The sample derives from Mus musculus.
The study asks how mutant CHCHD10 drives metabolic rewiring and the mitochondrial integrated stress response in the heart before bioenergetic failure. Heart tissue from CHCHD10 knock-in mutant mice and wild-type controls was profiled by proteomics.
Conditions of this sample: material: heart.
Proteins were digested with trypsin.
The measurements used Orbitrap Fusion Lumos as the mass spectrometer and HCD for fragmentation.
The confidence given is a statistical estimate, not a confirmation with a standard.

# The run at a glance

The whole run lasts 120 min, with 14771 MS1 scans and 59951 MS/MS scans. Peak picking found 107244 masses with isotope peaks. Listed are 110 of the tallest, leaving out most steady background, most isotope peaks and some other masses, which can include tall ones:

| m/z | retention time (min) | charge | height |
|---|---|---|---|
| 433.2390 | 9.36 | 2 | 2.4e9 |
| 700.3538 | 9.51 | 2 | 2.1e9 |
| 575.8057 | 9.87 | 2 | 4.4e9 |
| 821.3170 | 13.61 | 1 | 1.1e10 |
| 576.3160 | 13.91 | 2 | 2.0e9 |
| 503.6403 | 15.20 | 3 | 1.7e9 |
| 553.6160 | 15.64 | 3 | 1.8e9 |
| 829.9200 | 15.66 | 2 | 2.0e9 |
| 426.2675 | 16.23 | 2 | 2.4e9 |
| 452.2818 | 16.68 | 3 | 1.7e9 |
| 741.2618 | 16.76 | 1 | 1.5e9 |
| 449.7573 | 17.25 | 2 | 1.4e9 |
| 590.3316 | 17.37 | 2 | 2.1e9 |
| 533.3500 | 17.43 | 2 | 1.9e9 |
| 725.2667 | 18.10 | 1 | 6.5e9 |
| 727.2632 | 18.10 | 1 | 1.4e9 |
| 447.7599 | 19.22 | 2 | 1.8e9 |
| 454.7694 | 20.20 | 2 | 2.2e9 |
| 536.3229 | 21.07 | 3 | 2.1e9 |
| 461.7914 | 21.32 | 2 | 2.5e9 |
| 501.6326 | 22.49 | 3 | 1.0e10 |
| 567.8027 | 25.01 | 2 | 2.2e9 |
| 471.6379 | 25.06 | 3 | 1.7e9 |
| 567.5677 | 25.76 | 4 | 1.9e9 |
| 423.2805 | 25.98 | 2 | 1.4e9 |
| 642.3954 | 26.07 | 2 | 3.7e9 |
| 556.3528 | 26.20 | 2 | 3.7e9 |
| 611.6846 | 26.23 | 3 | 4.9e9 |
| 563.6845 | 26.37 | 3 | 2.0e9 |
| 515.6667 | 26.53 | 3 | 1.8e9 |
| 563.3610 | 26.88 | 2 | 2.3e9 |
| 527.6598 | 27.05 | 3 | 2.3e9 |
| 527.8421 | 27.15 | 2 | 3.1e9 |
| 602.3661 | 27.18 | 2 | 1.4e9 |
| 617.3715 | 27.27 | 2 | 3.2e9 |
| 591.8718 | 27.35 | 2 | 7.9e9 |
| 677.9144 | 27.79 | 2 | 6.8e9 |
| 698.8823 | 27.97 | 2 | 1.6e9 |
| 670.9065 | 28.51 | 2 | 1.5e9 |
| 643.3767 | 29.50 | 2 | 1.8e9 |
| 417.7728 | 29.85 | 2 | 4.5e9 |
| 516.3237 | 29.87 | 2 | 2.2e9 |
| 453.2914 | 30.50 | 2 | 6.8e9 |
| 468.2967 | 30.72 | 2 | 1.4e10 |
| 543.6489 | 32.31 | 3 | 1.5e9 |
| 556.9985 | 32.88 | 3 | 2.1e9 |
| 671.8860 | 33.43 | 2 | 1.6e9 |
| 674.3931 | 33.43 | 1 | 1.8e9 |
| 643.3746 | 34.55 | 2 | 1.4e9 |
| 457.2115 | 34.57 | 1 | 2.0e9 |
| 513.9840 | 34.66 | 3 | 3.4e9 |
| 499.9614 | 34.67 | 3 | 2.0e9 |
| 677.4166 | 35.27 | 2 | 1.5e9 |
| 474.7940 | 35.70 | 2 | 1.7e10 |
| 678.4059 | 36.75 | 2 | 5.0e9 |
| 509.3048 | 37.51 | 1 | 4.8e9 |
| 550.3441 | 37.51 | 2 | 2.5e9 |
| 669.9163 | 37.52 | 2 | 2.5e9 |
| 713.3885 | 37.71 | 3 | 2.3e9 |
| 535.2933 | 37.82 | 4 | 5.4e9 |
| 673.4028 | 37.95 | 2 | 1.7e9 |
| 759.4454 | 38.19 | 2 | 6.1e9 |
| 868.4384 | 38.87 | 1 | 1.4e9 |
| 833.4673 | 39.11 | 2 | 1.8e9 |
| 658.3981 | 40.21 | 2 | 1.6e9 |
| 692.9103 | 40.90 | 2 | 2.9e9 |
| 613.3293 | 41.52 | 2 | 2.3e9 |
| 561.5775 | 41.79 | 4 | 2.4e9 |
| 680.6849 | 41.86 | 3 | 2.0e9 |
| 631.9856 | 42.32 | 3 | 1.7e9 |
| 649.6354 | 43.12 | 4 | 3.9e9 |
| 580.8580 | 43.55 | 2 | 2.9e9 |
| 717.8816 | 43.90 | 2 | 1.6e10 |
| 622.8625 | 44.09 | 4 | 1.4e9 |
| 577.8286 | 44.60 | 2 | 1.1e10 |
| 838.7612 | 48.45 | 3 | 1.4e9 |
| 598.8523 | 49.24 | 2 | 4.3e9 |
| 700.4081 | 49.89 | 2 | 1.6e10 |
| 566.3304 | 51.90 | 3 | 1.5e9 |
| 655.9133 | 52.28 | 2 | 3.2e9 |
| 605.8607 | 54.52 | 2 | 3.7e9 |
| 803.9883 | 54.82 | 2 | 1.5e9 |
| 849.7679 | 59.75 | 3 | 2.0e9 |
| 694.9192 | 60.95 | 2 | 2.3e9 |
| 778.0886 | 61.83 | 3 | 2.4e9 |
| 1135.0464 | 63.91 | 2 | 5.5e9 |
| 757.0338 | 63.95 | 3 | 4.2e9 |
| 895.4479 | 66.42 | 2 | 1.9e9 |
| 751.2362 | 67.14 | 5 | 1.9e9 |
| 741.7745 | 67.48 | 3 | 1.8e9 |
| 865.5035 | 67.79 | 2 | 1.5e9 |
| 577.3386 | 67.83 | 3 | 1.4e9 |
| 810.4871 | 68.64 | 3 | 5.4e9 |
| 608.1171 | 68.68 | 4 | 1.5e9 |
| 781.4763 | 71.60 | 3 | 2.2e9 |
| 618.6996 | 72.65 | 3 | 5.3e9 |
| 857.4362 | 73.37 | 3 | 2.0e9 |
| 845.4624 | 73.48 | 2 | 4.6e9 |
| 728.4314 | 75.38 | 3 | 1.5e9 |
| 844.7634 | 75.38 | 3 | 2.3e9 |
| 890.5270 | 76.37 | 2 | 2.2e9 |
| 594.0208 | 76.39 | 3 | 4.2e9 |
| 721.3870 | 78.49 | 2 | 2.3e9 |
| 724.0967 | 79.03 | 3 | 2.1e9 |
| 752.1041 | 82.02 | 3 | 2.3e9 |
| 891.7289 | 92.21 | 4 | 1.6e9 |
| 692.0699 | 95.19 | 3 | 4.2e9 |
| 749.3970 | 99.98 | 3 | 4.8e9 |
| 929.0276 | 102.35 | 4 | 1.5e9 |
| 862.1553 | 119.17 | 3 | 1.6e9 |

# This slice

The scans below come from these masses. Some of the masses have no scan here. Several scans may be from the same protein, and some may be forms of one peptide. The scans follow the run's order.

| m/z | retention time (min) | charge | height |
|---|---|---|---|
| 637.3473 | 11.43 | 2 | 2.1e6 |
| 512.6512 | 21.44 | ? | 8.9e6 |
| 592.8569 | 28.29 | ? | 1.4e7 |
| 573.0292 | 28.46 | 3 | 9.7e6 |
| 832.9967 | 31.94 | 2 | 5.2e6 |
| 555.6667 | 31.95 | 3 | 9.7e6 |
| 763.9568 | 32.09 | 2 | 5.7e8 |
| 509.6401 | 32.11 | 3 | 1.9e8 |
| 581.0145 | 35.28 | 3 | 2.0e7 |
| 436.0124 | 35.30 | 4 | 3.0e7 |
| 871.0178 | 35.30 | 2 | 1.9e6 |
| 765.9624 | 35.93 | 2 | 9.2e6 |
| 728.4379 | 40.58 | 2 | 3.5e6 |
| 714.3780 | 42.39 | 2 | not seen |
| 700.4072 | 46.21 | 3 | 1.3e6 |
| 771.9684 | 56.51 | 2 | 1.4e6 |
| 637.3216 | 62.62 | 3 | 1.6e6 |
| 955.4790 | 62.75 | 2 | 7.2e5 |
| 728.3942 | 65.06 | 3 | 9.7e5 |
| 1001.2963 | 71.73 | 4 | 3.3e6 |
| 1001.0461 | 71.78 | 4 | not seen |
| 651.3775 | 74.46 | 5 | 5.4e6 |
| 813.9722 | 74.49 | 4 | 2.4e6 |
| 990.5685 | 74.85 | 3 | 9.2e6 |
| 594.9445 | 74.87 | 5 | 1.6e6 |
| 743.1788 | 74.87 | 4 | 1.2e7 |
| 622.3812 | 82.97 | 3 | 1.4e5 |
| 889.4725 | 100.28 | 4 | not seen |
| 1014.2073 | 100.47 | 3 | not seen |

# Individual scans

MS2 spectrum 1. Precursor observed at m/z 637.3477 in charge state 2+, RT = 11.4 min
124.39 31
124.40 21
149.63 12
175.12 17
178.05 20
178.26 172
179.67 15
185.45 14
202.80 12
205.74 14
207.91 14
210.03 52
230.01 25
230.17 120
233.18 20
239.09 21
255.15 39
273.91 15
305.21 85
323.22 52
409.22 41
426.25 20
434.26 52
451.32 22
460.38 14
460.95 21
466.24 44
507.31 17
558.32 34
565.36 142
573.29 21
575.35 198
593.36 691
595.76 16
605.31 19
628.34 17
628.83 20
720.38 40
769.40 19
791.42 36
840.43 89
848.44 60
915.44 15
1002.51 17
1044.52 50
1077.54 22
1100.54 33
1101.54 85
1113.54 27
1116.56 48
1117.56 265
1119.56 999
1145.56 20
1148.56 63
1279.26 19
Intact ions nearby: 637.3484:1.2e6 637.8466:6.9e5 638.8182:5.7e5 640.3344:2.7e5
Ranking:
  (+304.21)-Q(+0.98)ASQAGPGPR, 90%
Explained peaks:
m/z 175.12: y1
m/z 426.25: y4
m/z 769.40: y8
m/z 840.43: y9
m/z 434.26: b1
m/z 720.38: b4
m/z 791.42: b5
m/z 848.44: b6
m/z 1002.51: b8
m/z 255.15: y2-NH3
m/z 409.22: y4-NH3
m/z 466.24: y5-NH3
m/z 628.34: prec-H2O++
m/z 628.83: prec-NH3++
m/z 305.21: tag ion

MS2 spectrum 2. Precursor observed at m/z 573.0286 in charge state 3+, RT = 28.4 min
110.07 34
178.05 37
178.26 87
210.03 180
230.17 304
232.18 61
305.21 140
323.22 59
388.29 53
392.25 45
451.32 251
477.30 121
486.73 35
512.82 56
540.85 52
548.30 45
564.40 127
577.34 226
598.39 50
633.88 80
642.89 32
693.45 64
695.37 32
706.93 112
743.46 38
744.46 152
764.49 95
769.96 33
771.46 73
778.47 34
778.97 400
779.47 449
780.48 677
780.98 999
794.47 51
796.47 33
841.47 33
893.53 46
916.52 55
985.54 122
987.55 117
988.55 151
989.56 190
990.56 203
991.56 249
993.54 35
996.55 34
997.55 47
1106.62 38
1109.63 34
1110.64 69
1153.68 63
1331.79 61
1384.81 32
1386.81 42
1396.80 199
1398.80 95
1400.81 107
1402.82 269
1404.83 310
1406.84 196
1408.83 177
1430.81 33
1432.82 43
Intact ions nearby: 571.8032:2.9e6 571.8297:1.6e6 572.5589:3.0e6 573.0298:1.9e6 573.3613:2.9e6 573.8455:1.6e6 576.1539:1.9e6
Ranking:
  (+304.21)-SK(+304.21)EAEIK(+304.21), 90%
Explained peaks:
m/z 451.32: y1
m/z 564.40: y2
m/z 693.45: y3
m/z 764.49: y4
m/z 893.53: y5
m/z 392.25: b1
m/z 477.30: b3++
m/z 512.82: b4++
m/z 1153.68: b5
m/z 577.34: b5++
m/z 633.88: b6++
m/z 305.21: tag ion

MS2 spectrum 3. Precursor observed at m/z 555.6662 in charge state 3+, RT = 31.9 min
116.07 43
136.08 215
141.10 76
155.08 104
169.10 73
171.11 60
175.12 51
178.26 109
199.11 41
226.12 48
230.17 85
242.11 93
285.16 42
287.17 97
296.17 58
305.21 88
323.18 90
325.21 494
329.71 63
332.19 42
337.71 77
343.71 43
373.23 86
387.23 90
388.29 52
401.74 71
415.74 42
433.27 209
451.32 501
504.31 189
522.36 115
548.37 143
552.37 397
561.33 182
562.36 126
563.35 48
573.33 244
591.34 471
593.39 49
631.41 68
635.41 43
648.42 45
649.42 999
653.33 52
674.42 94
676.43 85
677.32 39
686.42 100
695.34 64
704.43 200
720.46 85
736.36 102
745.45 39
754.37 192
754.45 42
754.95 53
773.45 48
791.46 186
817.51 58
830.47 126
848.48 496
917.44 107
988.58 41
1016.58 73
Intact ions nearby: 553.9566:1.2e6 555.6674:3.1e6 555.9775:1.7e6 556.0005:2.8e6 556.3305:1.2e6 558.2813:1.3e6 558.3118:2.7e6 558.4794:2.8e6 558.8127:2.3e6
Ranking:
  (+304.21)-QASISGPAPTK(+304.21), 99%
Explained peaks:
m/z 451.32: y1
m/z 552.37: y2
m/z 649.42: y3
m/z 325.21: y3++
m/z 720.46: y4
m/z 817.51: y5
m/z 433.27: b1
m/z 504.31: b2
m/z 591.34: b3
m/z 704.43: b4
m/z 791.46: b5
m/z 848.48: b6
m/z 1016.58: b8
m/z 631.41: y3-H2O
m/z 573.33: b3-H2O
m/z 686.42: b4-H2O
m/z 773.45: b5-H2O
m/z 830.47: b6-H2O
m/z 563.35: a3
m/z 676.43: a4
m/z 988.58: a8
m/z 141.10: int. PA-CO
m/z 155.08: int. GP
m/z 169.10: int. PA
m/z 171.11: int. PT-CO
m/z 199.11: int. PT
m/z 226.12: int. GPA
m/z 242.11: int. SGP
m/z 305.21: tag ion

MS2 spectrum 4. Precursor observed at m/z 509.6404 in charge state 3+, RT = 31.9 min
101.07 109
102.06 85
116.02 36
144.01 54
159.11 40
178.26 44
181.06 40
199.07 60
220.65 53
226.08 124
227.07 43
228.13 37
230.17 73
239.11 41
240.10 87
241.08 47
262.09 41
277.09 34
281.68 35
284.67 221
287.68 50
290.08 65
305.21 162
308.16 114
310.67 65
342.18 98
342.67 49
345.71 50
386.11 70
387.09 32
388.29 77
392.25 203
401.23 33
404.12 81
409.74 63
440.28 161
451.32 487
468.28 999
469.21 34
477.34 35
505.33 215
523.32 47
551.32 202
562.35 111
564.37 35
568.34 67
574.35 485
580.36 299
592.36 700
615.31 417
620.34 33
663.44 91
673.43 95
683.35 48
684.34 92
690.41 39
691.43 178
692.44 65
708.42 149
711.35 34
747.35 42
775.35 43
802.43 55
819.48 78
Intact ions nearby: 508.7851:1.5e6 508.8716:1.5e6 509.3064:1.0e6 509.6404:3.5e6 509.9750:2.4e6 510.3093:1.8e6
Ranking:
  (+304.21)-SISVQQEK(+304.21), 99%
Explained peaks:
m/z 451.32: y1
m/z 580.36: y2
m/z 708.42: y3
m/z 468.28: y5++
m/z 392.25: b1
m/z 505.33: b2
m/z 592.36: b3
m/z 691.43: b4
m/z 562.35: y2-H2O
m/z 281.68: y2-H2O++
m/z 690.41: y3-H2O
m/z 345.71: y3-H2O++
m/z 409.74: y4-H2O++
m/z 574.35: b3-H2O
m/z 673.43: b4-H2O
m/z 477.34: a2
m/z 564.37: a3
m/z 663.44: a4
m/z 228.13: int. VQ
m/z 101.07: Imm-Q
m/z 102.06: Imm-E
m/z 305.21: tag ion

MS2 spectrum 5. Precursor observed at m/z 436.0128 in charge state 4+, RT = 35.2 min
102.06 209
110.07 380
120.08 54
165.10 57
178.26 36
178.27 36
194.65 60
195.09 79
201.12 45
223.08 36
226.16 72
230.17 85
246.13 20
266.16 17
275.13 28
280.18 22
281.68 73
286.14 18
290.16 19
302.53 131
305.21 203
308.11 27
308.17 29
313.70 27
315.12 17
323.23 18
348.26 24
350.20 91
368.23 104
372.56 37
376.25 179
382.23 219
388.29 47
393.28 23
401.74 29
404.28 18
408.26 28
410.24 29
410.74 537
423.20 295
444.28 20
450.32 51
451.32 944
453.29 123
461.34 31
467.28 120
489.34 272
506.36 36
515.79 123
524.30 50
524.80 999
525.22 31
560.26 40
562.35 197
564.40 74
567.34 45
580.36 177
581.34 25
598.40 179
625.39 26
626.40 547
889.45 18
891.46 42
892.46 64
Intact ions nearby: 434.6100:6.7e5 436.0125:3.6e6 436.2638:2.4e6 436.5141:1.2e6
Ranking:
  (+304.21)-ALHHGIDLEK(+304.21), 99%
Explained peaks:
m/z 451.32: y1
m/z 226.16: y1++
m/z 580.36: y2
m/z 376.25: b1
m/z 489.34: b2
m/z 626.40: b3
m/z 313.70: b3++
m/z 382.23: b4++
m/z 410.74: b5++
m/z 467.28: b6++
m/z 524.80: b7++
m/z 350.20: b7+++
m/z 581.34: b8++
m/z 562.35: y2-H2O
m/z 281.68: y2-H2O++
m/z 401.74: b5-H2O++
m/z 515.79: b7-H2O++
m/z 348.26: a1
m/z 461.34: a2
m/z 598.40: a3
m/z 195.09: int. HG
m/z 275.13: int. HH
m/z 286.14: int. GID
m/z 308.17: int. HGI
m/z 423.20: int. HGID
m/z 102.06: Imm-E
m/z 110.07: Imm-H
m/z 305.21: tag ion

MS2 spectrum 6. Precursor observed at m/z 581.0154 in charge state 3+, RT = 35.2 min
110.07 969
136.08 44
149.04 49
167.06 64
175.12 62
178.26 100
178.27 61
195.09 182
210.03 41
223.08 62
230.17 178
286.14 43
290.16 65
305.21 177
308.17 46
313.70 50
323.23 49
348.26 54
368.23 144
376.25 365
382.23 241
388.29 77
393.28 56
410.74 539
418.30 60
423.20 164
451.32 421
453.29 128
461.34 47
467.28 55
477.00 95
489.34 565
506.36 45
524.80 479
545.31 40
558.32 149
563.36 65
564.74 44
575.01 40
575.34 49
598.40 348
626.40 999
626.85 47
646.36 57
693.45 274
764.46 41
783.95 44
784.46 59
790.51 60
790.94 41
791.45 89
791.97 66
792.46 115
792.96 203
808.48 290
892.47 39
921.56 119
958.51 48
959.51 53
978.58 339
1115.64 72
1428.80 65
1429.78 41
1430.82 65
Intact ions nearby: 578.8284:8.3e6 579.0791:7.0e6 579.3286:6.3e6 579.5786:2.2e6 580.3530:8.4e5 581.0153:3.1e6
The same neutral mass as scan 5, in a different charge state and at about the same time. The peaks in common include scan 5's b2, b3, b3++, b4++, b5++, b6++, b7++ and y1.
Ranking:
  (+304.21)-ALHHGIDLEK(+304.21), 99%
Explained peaks:
m/z 451.32: y1
m/z 693.45: y3
m/z 808.48: y4
m/z 921.56: y5
m/z 978.58: y6
m/z 1115.64: y7
m/z 558.32: y7++
m/z 626.85: y8++
m/z 376.25: b1
m/z 489.34: b2
m/z 626.40: b3
m/z 313.70: b3++
m/z 382.23: b4++
m/z 410.74: b5++
m/z 467.28: b6++
m/z 524.80: b7++
m/z 791.45: y4-NH3
m/z 348.26: a1
m/z 461.34: a2
m/z 598.40: a3
m/z 575.01: prec-H2O+++
m/z 575.34: prec-NH3+++
m/z 195.09: int. HG
m/z 286.14: int. GID
m/z 308.17: int. HGI
m/z 423.20: int. HGID
m/z 110.07: Imm-H
m/z 305.21: tag ion

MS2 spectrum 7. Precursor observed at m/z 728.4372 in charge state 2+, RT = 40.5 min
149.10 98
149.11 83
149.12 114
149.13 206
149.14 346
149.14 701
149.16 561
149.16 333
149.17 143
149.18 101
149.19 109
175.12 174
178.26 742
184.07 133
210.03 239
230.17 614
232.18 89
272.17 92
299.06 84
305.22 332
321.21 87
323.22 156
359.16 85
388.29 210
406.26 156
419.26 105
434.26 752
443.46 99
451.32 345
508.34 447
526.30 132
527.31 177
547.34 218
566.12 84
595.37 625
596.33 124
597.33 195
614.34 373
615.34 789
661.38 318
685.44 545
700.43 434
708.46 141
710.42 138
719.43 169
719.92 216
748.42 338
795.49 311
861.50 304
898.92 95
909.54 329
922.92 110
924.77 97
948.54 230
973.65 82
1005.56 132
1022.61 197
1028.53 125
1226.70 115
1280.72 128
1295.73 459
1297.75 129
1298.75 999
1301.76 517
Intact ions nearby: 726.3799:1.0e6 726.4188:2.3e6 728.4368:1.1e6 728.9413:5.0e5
Ranking:
  (+304.21)-EINSLSGK(+304.21), 99%
Explained peaks:
m/z 451.32: y1
m/z 508.34: y2
m/z 595.37: y3
m/z 708.46: y4
m/z 795.49: y5
m/z 909.54: y6
m/z 434.26: b1
m/z 547.34: b2
m/z 661.38: b3
m/z 748.42: b4
m/z 861.50: b5
m/z 948.54: b6
m/z 1005.56: b7
m/z 406.26: a1
m/z 719.43: prec-H2O++
m/z 719.92: prec-NH3++
m/z 305.22: tag ion

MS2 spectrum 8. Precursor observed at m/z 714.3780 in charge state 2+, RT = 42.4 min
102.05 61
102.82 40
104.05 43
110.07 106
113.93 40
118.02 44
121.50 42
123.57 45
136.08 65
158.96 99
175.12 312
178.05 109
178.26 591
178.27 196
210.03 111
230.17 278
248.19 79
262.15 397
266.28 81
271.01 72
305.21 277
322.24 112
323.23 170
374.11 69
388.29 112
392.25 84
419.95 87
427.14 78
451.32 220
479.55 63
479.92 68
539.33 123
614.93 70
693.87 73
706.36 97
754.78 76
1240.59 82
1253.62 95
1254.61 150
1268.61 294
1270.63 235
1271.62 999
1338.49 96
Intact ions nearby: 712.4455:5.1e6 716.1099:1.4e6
Ranking: no reliable match

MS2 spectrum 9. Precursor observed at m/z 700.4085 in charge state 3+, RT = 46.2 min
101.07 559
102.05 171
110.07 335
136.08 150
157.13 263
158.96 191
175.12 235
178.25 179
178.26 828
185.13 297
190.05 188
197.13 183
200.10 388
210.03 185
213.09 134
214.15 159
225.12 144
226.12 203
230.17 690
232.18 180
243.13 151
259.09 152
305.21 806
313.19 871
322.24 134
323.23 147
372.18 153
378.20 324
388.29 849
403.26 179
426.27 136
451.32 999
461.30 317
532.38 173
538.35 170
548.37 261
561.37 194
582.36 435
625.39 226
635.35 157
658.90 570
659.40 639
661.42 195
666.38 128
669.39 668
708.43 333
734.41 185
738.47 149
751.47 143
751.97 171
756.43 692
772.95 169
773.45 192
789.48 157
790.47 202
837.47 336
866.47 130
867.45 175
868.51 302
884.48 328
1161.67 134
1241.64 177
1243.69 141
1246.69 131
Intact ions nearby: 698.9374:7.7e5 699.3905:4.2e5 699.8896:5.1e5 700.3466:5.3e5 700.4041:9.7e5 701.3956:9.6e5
Ranking:
  IAQLEEVK(+304.21)QSSMK(+304.21), 99%
Explained peaks:
m/z 451.32: y1
m/z 582.36: y2
m/z 669.39: y3
m/z 756.43: y4
m/z 884.48: y5
m/z 658.90: y6++
m/z 708.43: y7++
m/z 772.95: y8++
m/z 837.47: y9++
m/z 185.13: b2
m/z 313.19: b3
m/z 426.27: b4
m/z 866.47: y5-H2O
m/z 867.45: y5-NH3
m/z 157.13: a2
m/z 372.18: int. LEE
m/z 661.42: int. EVK(+304.21)
m/z 789.48: int. EVK(+304.21)Q
m/z 790.47: int. EEVK(+304.21)
m/z 101.07: Imm-Q
m/z 102.05: Imm-E
m/z 305.21: tag ion
m/z 659.40: y6++ isotope
m/z 773.45: y8++ isotope

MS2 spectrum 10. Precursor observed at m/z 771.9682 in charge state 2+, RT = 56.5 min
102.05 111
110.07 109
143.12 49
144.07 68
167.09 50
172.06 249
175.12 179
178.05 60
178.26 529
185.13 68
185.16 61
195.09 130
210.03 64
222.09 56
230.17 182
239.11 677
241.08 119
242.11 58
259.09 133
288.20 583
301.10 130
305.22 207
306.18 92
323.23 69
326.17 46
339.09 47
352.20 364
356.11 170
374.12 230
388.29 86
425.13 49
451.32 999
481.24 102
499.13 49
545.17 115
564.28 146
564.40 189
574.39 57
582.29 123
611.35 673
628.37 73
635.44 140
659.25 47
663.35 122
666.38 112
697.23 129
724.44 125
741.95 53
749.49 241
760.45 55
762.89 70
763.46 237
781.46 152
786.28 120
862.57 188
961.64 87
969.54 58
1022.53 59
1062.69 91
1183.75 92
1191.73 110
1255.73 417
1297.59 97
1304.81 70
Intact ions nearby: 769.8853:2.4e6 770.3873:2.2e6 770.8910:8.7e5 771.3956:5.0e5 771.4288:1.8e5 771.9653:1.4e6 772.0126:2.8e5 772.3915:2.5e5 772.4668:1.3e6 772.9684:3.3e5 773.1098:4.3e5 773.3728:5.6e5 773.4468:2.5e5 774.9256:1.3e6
Ranking:
  THIETVINALK(+304.21), 90%
Explained peaks:
m/z 451.32: y1
m/z 564.40: y2
m/z 635.44: y3
m/z 749.49: y4
m/z 862.57: y5
m/z 961.64: y6
m/z 1062.69: y7
m/z 1191.73: y8
m/z 1304.81: y9
m/z 239.11: b2
m/z 352.20: b3
m/z 481.24: b4
m/z 582.29: b5
m/z 564.28: b5-H2O
m/z 663.35: b6-H2O
m/z 763.46: prec-NH3++
m/z 102.05: Imm-E
m/z 110.07: Imm-H
m/z 305.22: tag ion

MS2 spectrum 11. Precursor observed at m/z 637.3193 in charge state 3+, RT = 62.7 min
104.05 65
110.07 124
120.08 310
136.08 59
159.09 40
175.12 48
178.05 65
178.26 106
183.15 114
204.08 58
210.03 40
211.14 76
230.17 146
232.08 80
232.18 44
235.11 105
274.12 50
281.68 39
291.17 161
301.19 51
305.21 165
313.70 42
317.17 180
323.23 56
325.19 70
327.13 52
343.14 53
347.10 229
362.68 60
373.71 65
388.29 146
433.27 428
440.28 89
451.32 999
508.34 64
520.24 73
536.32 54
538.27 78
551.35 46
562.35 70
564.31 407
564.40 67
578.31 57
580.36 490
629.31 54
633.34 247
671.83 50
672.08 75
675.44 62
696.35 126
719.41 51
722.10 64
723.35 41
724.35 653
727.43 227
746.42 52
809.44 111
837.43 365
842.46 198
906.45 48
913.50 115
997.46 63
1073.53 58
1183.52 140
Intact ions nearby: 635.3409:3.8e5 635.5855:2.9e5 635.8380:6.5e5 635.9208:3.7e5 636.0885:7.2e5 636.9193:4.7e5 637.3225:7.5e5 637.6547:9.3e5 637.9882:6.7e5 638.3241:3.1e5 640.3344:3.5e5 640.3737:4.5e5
Ranking:
  (+304.21)-QMC(+57.02)IC(+57.02)ADFEK(+304.21), 99%
Explained peaks:
m/z 451.32: y1
m/z 580.36: y2
m/z 727.43: y3
m/z 842.46: y4
m/z 913.50: y5
m/z 1073.53: y6
m/z 433.27: b1
m/z 564.31: b2
m/z 724.35: b3
m/z 837.43: b4
m/z 997.46: b5
m/z 1183.52: b7
m/z 562.35: y2-H2O
m/z 281.68: y2-H2O++
m/z 536.32: a2
m/z 696.35: a3
m/z 809.44: a4
m/z 204.08: int. C(+57.02)A-CO
m/z 232.08: int. C(+57.02)A
m/z 274.12: int. C(+57.02)I
m/z 347.10: int. C(+57.02)AD
m/z 104.05: Imm-M
m/z 120.08: Imm-F
m/z 305.21: tag ion

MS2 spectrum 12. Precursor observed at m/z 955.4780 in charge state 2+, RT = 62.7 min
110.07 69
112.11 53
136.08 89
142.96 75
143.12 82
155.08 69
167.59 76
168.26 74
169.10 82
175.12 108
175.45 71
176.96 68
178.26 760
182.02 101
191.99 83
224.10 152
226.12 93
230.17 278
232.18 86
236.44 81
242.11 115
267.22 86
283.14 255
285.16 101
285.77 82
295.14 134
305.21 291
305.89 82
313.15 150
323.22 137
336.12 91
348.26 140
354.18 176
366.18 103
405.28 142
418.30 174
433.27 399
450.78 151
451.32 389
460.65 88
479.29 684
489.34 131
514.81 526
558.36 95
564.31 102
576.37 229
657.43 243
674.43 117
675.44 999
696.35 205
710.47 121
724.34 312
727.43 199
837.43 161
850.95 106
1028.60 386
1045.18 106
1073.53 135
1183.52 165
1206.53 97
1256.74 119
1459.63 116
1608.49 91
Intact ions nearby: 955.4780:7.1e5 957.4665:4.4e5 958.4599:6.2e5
Same neutral mass as scan 11, at another charge and at about the same time. Recurring here: scan 11's b1, b2, b3, b4, b7, y1, y3 and y6.
Ranking:
  (+304.21)-QMC(+57.02)IC(+57.02)ADFEK(+304.21), 99%
Explained peaks:
m/z 451.32: y1
m/z 727.43: y3
m/z 1073.53: y6
m/z 433.27: b1
m/z 564.31: b2
m/z 724.34: b3
m/z 837.43: b4
m/z 1183.52: b7
m/z 1459.63: b9
m/z 405.28: a1
m/z 696.35: a3
m/z 305.21: tag ion

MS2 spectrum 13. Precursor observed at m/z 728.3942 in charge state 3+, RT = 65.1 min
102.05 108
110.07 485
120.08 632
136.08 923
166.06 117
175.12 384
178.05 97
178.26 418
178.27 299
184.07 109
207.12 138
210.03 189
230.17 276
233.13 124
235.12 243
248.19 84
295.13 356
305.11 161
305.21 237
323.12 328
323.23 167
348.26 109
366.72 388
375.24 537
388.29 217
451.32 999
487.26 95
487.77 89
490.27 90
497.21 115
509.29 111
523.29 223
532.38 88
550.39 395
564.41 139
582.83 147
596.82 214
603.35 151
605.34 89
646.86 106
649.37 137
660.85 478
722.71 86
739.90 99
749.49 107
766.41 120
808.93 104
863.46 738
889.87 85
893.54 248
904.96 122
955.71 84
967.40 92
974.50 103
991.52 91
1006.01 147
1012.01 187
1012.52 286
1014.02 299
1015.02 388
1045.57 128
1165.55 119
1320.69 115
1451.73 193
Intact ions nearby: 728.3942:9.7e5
Ranking:
  (+304.21)-RVGDGAGGAFQPYLDSLR, 90%
Explained peaks:
m/z 175.12: y1
m/z 375.24: y3
m/z 490.27: y4
m/z 603.35: y5
m/z 766.41: y6
m/z 863.46: y7
m/z 991.52: y8
m/z 1451.73: y14
m/z 366.72: b4++
m/z 487.77: b8++
m/z 1045.57: b9
m/z 523.29: b9++
m/z 596.82: b10++
m/z 1320.69: b11
m/z 660.85: b11++
m/z 904.96: b15++
m/z 974.50: y8-NH3
m/z 487.26: y8-H2O++
m/z 722.71: prec-NH3+++
m/z 120.08: Imm-F
m/z 136.08: Imm-Y
m/z 305.21: tag ion

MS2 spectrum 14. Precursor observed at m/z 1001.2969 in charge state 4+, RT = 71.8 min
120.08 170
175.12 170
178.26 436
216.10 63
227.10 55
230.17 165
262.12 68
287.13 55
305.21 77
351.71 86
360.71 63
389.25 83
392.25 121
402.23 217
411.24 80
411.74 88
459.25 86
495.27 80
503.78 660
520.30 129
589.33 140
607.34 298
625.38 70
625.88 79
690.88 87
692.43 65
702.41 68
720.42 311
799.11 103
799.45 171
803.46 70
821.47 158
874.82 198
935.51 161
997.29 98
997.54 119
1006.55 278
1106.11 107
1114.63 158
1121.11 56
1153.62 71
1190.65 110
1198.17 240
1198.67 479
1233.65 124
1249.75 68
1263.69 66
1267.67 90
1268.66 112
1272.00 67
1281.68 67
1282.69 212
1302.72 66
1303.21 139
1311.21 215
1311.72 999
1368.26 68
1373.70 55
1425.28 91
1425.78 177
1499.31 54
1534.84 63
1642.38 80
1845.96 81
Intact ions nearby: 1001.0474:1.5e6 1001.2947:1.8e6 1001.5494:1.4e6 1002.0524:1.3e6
Ranking:
  (+304.21)-SQSLTNAFNLPEPAPPRPSLSQDEVK(+304.21)AETIR picked at isotope +1, 45%
  (+304.21)-SQSLTNAFNLPEPAPPRPSLSQ(+0.98)DEVK(+304.21)AETIR, 25%
  (+304.21)-SQSLTNAFNLPEPAPPR(+0.98)PSLSQDEVK(+304.21)AETIR, 10%
  none of these, 20%
Explained peaks (best match):
m/z 175.12: y1
m/z 389.25: y3
m/z 589.33: y5
m/z 1249.75: y8
m/z 625.38: y8++
m/z 1198.17: y19++
m/z 799.11: y19+++
m/z 1311.21: y21++
m/z 392.25: b1
m/z 520.30: b2
m/z 607.34: b3
m/z 720.42: b4
m/z 821.47: b5
m/z 935.51: b6
m/z 1006.55: b7
m/z 1153.62: b8
m/z 1267.67: b9
m/z 702.41: b4-H2O
m/z 803.46: b5-H2O
m/z 692.43: a4
m/z 287.13: int. TNA
m/z 120.08: Imm-F
m/z 305.21: tag ion
m/z 625.88: y8++ isotope
m/z 799.45: y19+++ isotope
m/z 1198.67: y19++ isotope
m/z 1311.72: y21++ isotope

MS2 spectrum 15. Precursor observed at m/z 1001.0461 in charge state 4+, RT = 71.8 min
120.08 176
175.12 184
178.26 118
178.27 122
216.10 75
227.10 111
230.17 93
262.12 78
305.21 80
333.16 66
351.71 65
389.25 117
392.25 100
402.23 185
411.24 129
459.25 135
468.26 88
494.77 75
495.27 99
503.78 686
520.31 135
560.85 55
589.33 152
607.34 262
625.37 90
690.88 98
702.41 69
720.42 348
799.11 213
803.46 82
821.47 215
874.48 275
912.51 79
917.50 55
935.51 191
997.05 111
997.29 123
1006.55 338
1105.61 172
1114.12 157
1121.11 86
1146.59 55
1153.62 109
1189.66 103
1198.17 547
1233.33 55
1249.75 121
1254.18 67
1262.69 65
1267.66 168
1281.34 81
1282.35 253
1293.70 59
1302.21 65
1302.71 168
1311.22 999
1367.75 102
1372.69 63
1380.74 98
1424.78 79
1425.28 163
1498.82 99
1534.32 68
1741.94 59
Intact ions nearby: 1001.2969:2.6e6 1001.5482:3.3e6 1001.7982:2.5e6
Ranking:
  (+304.21)-SQSLTNAFNLPEPAPPRPSLSQDEVK(+304.21)AETIR, 99%
Explained peaks:
m/z 175.12: y1
m/z 389.25: y3
m/z 589.33: y5
m/z 560.85: y7++
m/z 1249.75: y8
m/z 625.37: y8++
m/z 1114.12: y17++
m/z 1198.17: y19++
m/z 799.11: y19+++
m/z 1262.69: y20++
m/z 1311.22: y21++
m/z 874.48: y21+++
m/z 1367.75: y22++
m/z 1424.78: y23++
m/z 392.25: b1
m/z 520.31: b2
m/z 607.34: b3
m/z 720.42: b4
m/z 821.47: b5
m/z 935.51: b6
m/z 1006.55: b7
m/z 1153.62: b8
m/z 1267.66: b9
m/z 1380.74: b10
m/z 1105.61: y17-NH3++
m/z 1189.66: y19-NH3++
m/z 1254.18: y20-NH3++
m/z 1302.21: y21-H2O++
m/z 702.41: b4-H2O
m/z 803.46: b5-H2O
m/z 917.50: b6-H2O
m/z 1146.59: b19-NH3++
m/z 216.10: int. QS
m/z 227.10: int. PE
m/z 262.12: int. FN
m/z 333.16: int. NAF
m/z 120.08: Imm-F
m/z 305.21: tag ion
m/z 1302.71: y21-H2O++ isotope
m/z 1425.28: y23++ isotope

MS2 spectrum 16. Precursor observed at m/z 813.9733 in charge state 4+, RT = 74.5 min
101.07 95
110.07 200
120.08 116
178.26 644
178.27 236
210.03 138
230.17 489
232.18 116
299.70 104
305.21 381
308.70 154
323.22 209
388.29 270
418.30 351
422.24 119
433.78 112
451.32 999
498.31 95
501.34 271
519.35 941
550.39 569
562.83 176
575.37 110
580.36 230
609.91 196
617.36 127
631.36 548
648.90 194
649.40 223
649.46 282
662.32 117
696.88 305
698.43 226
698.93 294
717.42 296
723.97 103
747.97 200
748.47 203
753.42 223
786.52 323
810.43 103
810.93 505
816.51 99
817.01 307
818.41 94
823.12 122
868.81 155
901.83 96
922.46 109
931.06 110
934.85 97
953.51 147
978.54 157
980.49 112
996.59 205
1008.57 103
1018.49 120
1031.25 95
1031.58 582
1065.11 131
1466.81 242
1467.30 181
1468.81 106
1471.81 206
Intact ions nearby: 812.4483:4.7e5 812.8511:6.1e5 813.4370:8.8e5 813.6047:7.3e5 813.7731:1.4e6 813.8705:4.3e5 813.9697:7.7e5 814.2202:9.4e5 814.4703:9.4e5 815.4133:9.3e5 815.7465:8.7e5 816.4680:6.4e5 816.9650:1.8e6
Ranking:
  (+304.21)-K(+304.21)EEEHMIDWVEK(+304.21)HVVK(+304.21), 99%
Explained peaks:
m/z 451.32: y1
m/z 550.39: y2
m/z 649.46: y3
m/z 786.52: y4
m/z 609.91: y5++
m/z 723.97: y7++
m/z 817.01: y8++
m/z 931.06: y10++
m/z 996.59: y11++
m/z 1065.11: y12++
m/z 433.78: b2++
m/z 498.31: b3++
m/z 562.83: b4++
m/z 631.36: b5++
m/z 696.88: b6++
m/z 753.42: b7++
m/z 810.93: b8++
m/z 953.51: b10++
m/z 823.12: b12+++
m/z 868.81: b13+++
m/z 901.83: b14+++
m/z 934.85: b15+++
m/z 110.07: Imm-H
m/z 305.21: tag ion

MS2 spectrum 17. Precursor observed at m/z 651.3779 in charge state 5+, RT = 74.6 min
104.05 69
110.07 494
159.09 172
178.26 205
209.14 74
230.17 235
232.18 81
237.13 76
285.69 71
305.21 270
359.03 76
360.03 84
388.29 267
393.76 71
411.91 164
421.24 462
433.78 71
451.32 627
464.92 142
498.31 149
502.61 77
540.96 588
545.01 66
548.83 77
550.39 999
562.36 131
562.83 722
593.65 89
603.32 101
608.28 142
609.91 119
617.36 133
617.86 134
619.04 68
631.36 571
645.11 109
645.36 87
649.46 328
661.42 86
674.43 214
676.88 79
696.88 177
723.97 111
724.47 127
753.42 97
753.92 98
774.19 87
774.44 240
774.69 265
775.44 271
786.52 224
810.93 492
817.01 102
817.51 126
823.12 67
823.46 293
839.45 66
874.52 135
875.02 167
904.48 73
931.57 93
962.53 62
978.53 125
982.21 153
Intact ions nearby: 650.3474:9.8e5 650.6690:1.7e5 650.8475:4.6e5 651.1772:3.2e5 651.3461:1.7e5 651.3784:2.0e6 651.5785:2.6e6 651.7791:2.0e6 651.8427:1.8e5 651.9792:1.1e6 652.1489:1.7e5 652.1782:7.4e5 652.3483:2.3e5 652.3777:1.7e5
The same neutral mass as scan 16, at another charge and at about the same time. Recurring here: that scan's b12+++, y1, y2, y3, y4, y5++, y7++ and y8++.
Ranking:
  (+304.21)-K(+304.21)EEEHMIDWVEK(+304.21)HVVK(+304.21), 99%
Explained peaks:
m/z 451.32: y1
m/z 550.39: y2
m/z 649.46: y3
m/z 786.52: y4
m/z 393.76: y4++
m/z 609.91: y5++
m/z 674.43: y6++
m/z 723.97: y7++
m/z 817.01: y8++
m/z 545.01: y8+++
m/z 874.52: y9++
m/z 433.78: b2++
m/z 498.31: b3++
m/z 562.83: b4++
m/z 631.36: b5++
m/z 421.24: b5+++
m/z 696.88: b6++
m/z 464.92: b6+++
m/z 753.42: b7++
m/z 502.61: b7+++
m/z 810.93: b8++
m/z 540.96: b8+++
m/z 823.12: b12+++
m/z 209.14: int. HV-CO
m/z 237.13: int. HV
m/z 562.36: int. EK(+304.21)
m/z 661.42: int. VEK(+304.21)
m/z 104.05: Imm-M
m/z 110.07: Imm-H
m/z 159.09: Imm-W
m/z 305.21: tag ion
m/z 724.47: y7++ isotope
m/z 753.92: b7++ isotope
m/z 817.51: y8++ isotope
m/z 875.02: y9++ isotope

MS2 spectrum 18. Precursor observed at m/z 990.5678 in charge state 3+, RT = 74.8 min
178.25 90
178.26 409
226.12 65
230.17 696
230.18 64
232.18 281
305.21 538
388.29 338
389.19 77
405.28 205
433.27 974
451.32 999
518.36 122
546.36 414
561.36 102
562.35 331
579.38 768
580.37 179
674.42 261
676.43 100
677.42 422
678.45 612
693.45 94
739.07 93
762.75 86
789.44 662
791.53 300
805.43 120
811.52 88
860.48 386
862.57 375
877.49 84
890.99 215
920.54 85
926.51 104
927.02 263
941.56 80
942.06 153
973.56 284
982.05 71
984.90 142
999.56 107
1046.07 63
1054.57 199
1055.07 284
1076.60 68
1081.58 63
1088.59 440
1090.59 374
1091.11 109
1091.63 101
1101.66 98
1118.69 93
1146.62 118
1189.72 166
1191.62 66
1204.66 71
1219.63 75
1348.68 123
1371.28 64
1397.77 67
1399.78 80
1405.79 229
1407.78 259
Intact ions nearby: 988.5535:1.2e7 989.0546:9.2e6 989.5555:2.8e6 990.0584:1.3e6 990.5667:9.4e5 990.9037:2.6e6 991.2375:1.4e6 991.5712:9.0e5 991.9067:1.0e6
Ranking:
  (+304.21)-QIQDAIDMEK(+304.21)AQQALVQK(+304.21), 99%
Explained peaks:
m/z 451.32: y1
m/z 579.38: y2
m/z 678.45: y3
m/z 791.53: y4
m/z 862.57: y5
m/z 1118.69: y7
m/z 1189.72: y8
m/z 811.52: y9++
m/z 941.56: y11++
m/z 433.27: b1
m/z 546.36: b2
m/z 674.42: b3
m/z 789.44: b4
m/z 860.48: b5
m/z 973.56: b6
m/z 1088.59: b7
m/z 1219.63: b8
m/z 1348.68: b9
m/z 890.99: b10++
m/z 926.51: b11++
m/z 1054.57: b13++
m/z 1146.62: b15++
m/z 561.36: y2-H2O
m/z 562.35: y2-NH3
m/z 1101.66: y7-NH3
m/z 1081.58: b14-NH3++
m/z 405.28: a1
m/z 518.36: a2
m/z 984.90: prec-NH3+++
m/z 305.21: tag ion
m/z 942.06: y11++ isotope
m/z 1055.07: b13++ isotope

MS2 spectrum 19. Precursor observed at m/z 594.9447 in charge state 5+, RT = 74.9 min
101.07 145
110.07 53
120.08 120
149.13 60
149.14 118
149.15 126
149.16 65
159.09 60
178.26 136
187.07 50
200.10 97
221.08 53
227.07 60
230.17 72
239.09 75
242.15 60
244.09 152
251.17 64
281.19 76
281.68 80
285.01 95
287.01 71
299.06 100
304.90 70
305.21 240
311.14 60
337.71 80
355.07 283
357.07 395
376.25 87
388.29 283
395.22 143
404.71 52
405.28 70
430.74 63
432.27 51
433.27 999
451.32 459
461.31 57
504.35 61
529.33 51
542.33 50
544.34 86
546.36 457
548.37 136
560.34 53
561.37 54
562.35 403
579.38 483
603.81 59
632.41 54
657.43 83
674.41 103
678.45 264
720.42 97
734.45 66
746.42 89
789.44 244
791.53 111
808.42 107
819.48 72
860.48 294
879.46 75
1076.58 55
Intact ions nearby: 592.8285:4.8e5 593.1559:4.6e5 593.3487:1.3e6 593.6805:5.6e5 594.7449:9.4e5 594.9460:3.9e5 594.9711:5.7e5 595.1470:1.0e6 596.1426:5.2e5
Ranking:
  (+304.21)-QIQDAIDMEK(+304.21)AQQALVQK(+304.21) picked at isotope +1, 95%
Explained peaks:
m/z 451.32: y1
m/z 579.38: y2
m/z 678.45: y3
m/z 791.53: y4
m/z 433.27: b1
m/z 546.36: b2
m/z 674.41: b3
m/z 789.44: b4
m/z 860.48: b5
m/z 561.37: y2-H2O
m/z 562.35: y2-NH3
m/z 281.68: y2-NH3++
m/z 529.33: b2-NH3
m/z 405.28: a1
m/z 187.07: int. DA
m/z 200.10: int. AQ
m/z 242.15: int. IQ
m/z 244.09: int. QD
m/z 504.35: int. K(+304.21)A
m/z 632.41: int. K(+304.21)AQ
m/z 808.42: int. DMEK(+304.21)
m/z 101.07: Imm-Q
m/z 305.21: tag ion

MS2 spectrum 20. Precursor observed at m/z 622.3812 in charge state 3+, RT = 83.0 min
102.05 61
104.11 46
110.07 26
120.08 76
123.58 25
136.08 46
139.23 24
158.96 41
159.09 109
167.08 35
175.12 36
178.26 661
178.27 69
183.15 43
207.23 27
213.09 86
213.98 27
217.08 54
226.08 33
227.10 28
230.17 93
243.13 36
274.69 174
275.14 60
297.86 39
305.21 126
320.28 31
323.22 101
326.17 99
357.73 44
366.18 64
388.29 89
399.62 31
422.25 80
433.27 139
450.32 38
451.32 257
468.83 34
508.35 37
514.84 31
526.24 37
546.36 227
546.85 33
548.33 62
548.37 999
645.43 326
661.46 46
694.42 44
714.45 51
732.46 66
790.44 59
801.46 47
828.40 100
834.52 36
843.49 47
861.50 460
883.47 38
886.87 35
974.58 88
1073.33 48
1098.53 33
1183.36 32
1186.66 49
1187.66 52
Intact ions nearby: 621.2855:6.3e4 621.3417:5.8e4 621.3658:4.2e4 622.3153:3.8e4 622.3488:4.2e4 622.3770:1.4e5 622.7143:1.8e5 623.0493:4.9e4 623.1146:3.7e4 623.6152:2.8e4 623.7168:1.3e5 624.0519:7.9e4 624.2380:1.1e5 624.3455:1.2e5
Ranking:
  (+304.21)-QLVSELETLPK(+304.21), 99%
Explained peaks:
m/z 451.32: y1
m/z 548.37: y2
m/z 274.69: y2++
m/z 661.46: y3
m/z 433.27: b1
m/z 546.36: b2
m/z 645.43: b3
m/z 732.46: b4
m/z 861.50: b5
m/z 974.58: b6
m/z 714.45: b4-H2O
m/z 843.49: b5-H2O
m/z 1186.66: b8-H2O
m/z 217.08: int. SE
m/z 243.13: int. EL
m/z 102.05: Imm-E
m/z 305.21: tag ion
m/z 1187.66: b8-H2O isotope

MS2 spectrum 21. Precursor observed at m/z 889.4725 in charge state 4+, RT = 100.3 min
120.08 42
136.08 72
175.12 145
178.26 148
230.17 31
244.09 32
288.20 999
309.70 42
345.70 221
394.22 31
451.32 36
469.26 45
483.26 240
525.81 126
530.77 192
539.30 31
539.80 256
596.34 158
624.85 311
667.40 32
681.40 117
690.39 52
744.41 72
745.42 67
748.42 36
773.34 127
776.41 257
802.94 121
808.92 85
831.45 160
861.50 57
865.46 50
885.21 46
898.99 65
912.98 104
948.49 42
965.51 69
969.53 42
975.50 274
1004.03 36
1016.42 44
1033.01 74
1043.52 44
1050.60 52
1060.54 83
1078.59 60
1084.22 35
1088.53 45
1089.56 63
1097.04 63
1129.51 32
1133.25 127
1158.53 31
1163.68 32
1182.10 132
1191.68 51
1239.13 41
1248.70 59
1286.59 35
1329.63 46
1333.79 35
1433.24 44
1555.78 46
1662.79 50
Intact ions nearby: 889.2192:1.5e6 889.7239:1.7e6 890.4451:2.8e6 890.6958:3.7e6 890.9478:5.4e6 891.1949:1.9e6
Ranking:
  (+304.21)-RNDFQLIGIQDGYLSLLQDSGEVREDLR picked at isotope +1, 99%
Explained peaks:
m/z 175.12: y1
m/z 288.20: y2
m/z 394.22: y6++
m/z 1060.54: y9
m/z 530.77: y9++
m/z 808.92: y14++
m/z 865.46: y15++
m/z 975.50: y17++
m/z 1033.01: y18++
m/z 1097.04: y19++
m/z 1182.10: y21++
m/z 690.39: b3
m/z 345.70: b3++
m/z 965.51: b5
m/z 483.26: b5++
m/z 1078.59: b6
m/z 539.80: b6++
m/z 1191.68: b7
m/z 596.34: b7++
m/z 1248.70: b8
m/z 624.85: b8++
m/z 681.40: b9++
m/z 745.42: b10++
m/z 802.94: b11++
m/z 831.45: b12++
m/z 912.98: b13++
m/z 969.53: b14++
m/z 1089.56: b26+++
m/z 1043.52: y9-NH3
m/z 1158.53: y10-NH3
m/z 1286.59: y11-NH3
m/z 1088.53: y19-NH3++
m/z 948.49: b5-NH3
m/z 1004.03: b15-H2O++
m/z 1050.60: a6
m/z 1163.68: a7
m/z 244.09: int. QD
m/z 120.08: Imm-F
m/z 136.08: Imm-Y

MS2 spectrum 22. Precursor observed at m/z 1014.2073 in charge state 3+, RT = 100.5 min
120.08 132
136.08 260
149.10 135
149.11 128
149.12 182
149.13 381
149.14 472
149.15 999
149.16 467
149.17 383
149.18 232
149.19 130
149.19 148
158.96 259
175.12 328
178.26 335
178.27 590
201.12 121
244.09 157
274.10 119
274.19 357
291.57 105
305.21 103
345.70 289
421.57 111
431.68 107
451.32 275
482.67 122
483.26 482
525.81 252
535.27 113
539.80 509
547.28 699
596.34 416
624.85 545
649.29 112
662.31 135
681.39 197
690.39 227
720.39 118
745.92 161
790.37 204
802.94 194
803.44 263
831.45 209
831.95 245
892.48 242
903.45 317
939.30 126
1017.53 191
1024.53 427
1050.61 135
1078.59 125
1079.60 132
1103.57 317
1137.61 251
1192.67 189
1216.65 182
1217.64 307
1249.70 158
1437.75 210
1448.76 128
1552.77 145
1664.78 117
Ranking:
  (+304.21)-RNDFQLIGIQDGYLSLLQDSGEVR, 99%
Explained peaks:
m/z 175.12: y1
m/z 274.19: y2
m/z 547.28: y5
m/z 662.31: y6
m/z 790.37: y7
m/z 903.45: y8
m/z 1103.57: y10
m/z 1216.65: y11
m/z 690.39: b3
m/z 345.70: b3++
m/z 483.26: b5++
m/z 1078.59: b6
m/z 539.80: b6++
m/z 596.34: b7++
m/z 624.85: b8++
m/z 681.39: b9++
m/z 802.94: b11++
m/z 831.45: b12++
m/z 274.10: int. SGE
m/z 120.08: Imm-F
m/z 136.08: Imm-Y
m/z 305.21: tag ion
m/z 803.44: b11++ isotope
m/z 831.95: b12++ isotope
m/z 1079.60: b6 isotope

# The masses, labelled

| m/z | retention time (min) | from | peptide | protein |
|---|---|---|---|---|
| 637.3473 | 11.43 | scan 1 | (+304.21)-Q(+0.98)ASQAGPGPR | Syn1 |
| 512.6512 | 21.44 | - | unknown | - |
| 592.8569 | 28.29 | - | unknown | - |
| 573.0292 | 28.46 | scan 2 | (+304.21)-SK(+304.21)EAEIK(+304.21) | Ap2a2 (or a close relative) |
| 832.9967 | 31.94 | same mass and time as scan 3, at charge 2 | (+304.21)-QASISGPAPTK(+304.21) | Syn1 |
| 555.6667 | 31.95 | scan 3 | (+304.21)-QASISGPAPTK(+304.21) | Syn1 |
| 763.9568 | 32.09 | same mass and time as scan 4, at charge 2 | (+304.21)-SISVQQEK(+304.21) | Atp5pb |
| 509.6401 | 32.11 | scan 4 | (+304.21)-SISVQQEK(+304.21) | Atp5pb |
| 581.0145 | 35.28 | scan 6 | (+304.21)-ALHHGIDLEK(+304.21) | Dars1 |
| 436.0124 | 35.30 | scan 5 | (+304.21)-ALHHGIDLEK(+304.21) | Dars1 |
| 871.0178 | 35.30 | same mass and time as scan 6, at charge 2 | (+304.21)-ALHHGIDLEK(+304.21) | Dars1 |
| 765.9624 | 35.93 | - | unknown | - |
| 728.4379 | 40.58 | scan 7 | (+304.21)-EINSLSGK(+304.21) | Ccdc22 |
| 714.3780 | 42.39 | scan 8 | unknown | - |
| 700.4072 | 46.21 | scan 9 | IAQLEEVK(+304.21)QSSMK(+304.21) | Atp5pb |
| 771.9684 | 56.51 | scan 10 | THIETVINALK(+304.21) | Ap2a2 |
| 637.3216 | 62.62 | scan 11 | (+304.21)-QMC(+57.02)IC(+57.02)ADFEK(+304.21) | Dars1 |
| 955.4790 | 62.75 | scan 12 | (+304.21)-QMC(+57.02)IC(+57.02)ADFEK(+304.21) | Dars1 |
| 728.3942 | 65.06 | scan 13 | (+304.21)-RVGDGAGGAFQPYLDSLR | Srprb |
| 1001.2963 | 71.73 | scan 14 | (+304.21)-SQSLTNAFNLPEPAPPRPSLSQDEVK(+304.21)AETIR picked at isotope +1 (modification uncertain) | Syn1 |
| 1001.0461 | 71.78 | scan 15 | (+304.21)-SQSLTNAFNLPEPAPPRPSLSQDEVK(+304.21)AETIR | Syn1 |
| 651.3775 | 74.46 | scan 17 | (+304.21)-K(+304.21)EEEHMIDWVEK(+304.21)HVVK(+304.21) | Atp5pb |
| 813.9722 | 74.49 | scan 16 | (+304.21)-K(+304.21)EEEHMIDWVEK(+304.21)HVVK(+304.21) | Atp5pb |
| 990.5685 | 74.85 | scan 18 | (+304.21)-QIQDAIDMEK(+304.21)AQQALVQK(+304.21) | Atp5pb |
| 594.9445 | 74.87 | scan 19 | (+304.21)-QIQDAIDMEK(+304.21)AQQALVQK(+304.21) picked at isotope +1 | Atp5pb |
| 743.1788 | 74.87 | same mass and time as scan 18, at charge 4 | (+304.21)-QIQDAIDMEK(+304.21)AQQALVQK(+304.21) | Atp5pb |
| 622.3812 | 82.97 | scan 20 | (+304.21)-QLVSELETLPK(+304.21) | Ccdc22 |
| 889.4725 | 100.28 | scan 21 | (+304.21)-RNDFQLIGIQDGYLSLLQDSGEVREDLR picked at isotope +1 | Eif5a |
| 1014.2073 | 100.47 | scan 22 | (+304.21)-RNDFQLIGIQDGYLSLLQDSGEVR | Eif5a |

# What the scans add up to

- Scans 1, 3, 14 and 15: 3 peptides of Synapsin-1 (Syn1, O88935). These scans cover residues 566-576, 603-612 and 664-694 of its 706 residues.
- Scans 2 and 10: 2 peptides of AP-2 complex subunit alpha-2 (Ap2a2, P17427). These scans cover residues 25-31 and 367-377 of its 938 residues. 1 of the peptides could also come from a close relative.
- Scans 4, 9, 16, 17, 18 and 19: 4 peptides of ATP synthase peripheral stalk subunit b, mitochondrial (Atp5pb, Q9CQQ7). These scans cover residues 132-162 and 210-233 of its 256 residues.
- Scans 5, 6, 11 and 12: 2 peptides of Aspartate--tRNA ligase, cytoplasmic (Dars1, Q922B2). These scans cover residues 255-264 and 442-451 of its 501 residues.
- Scans 7 and 20: 2 peptides of Coiled-coil domain-containing protein 22 (Ccdc22, Q9JIG7). These scans cover residues 476-486 and 524-531 of its 627 residues.
- Scans 21 and 22: 2 peptides of Eukaryotic translation initiation factor 5A-1 (Eif5a, P63242). These scans cover residues 86-113 of its 154 residues.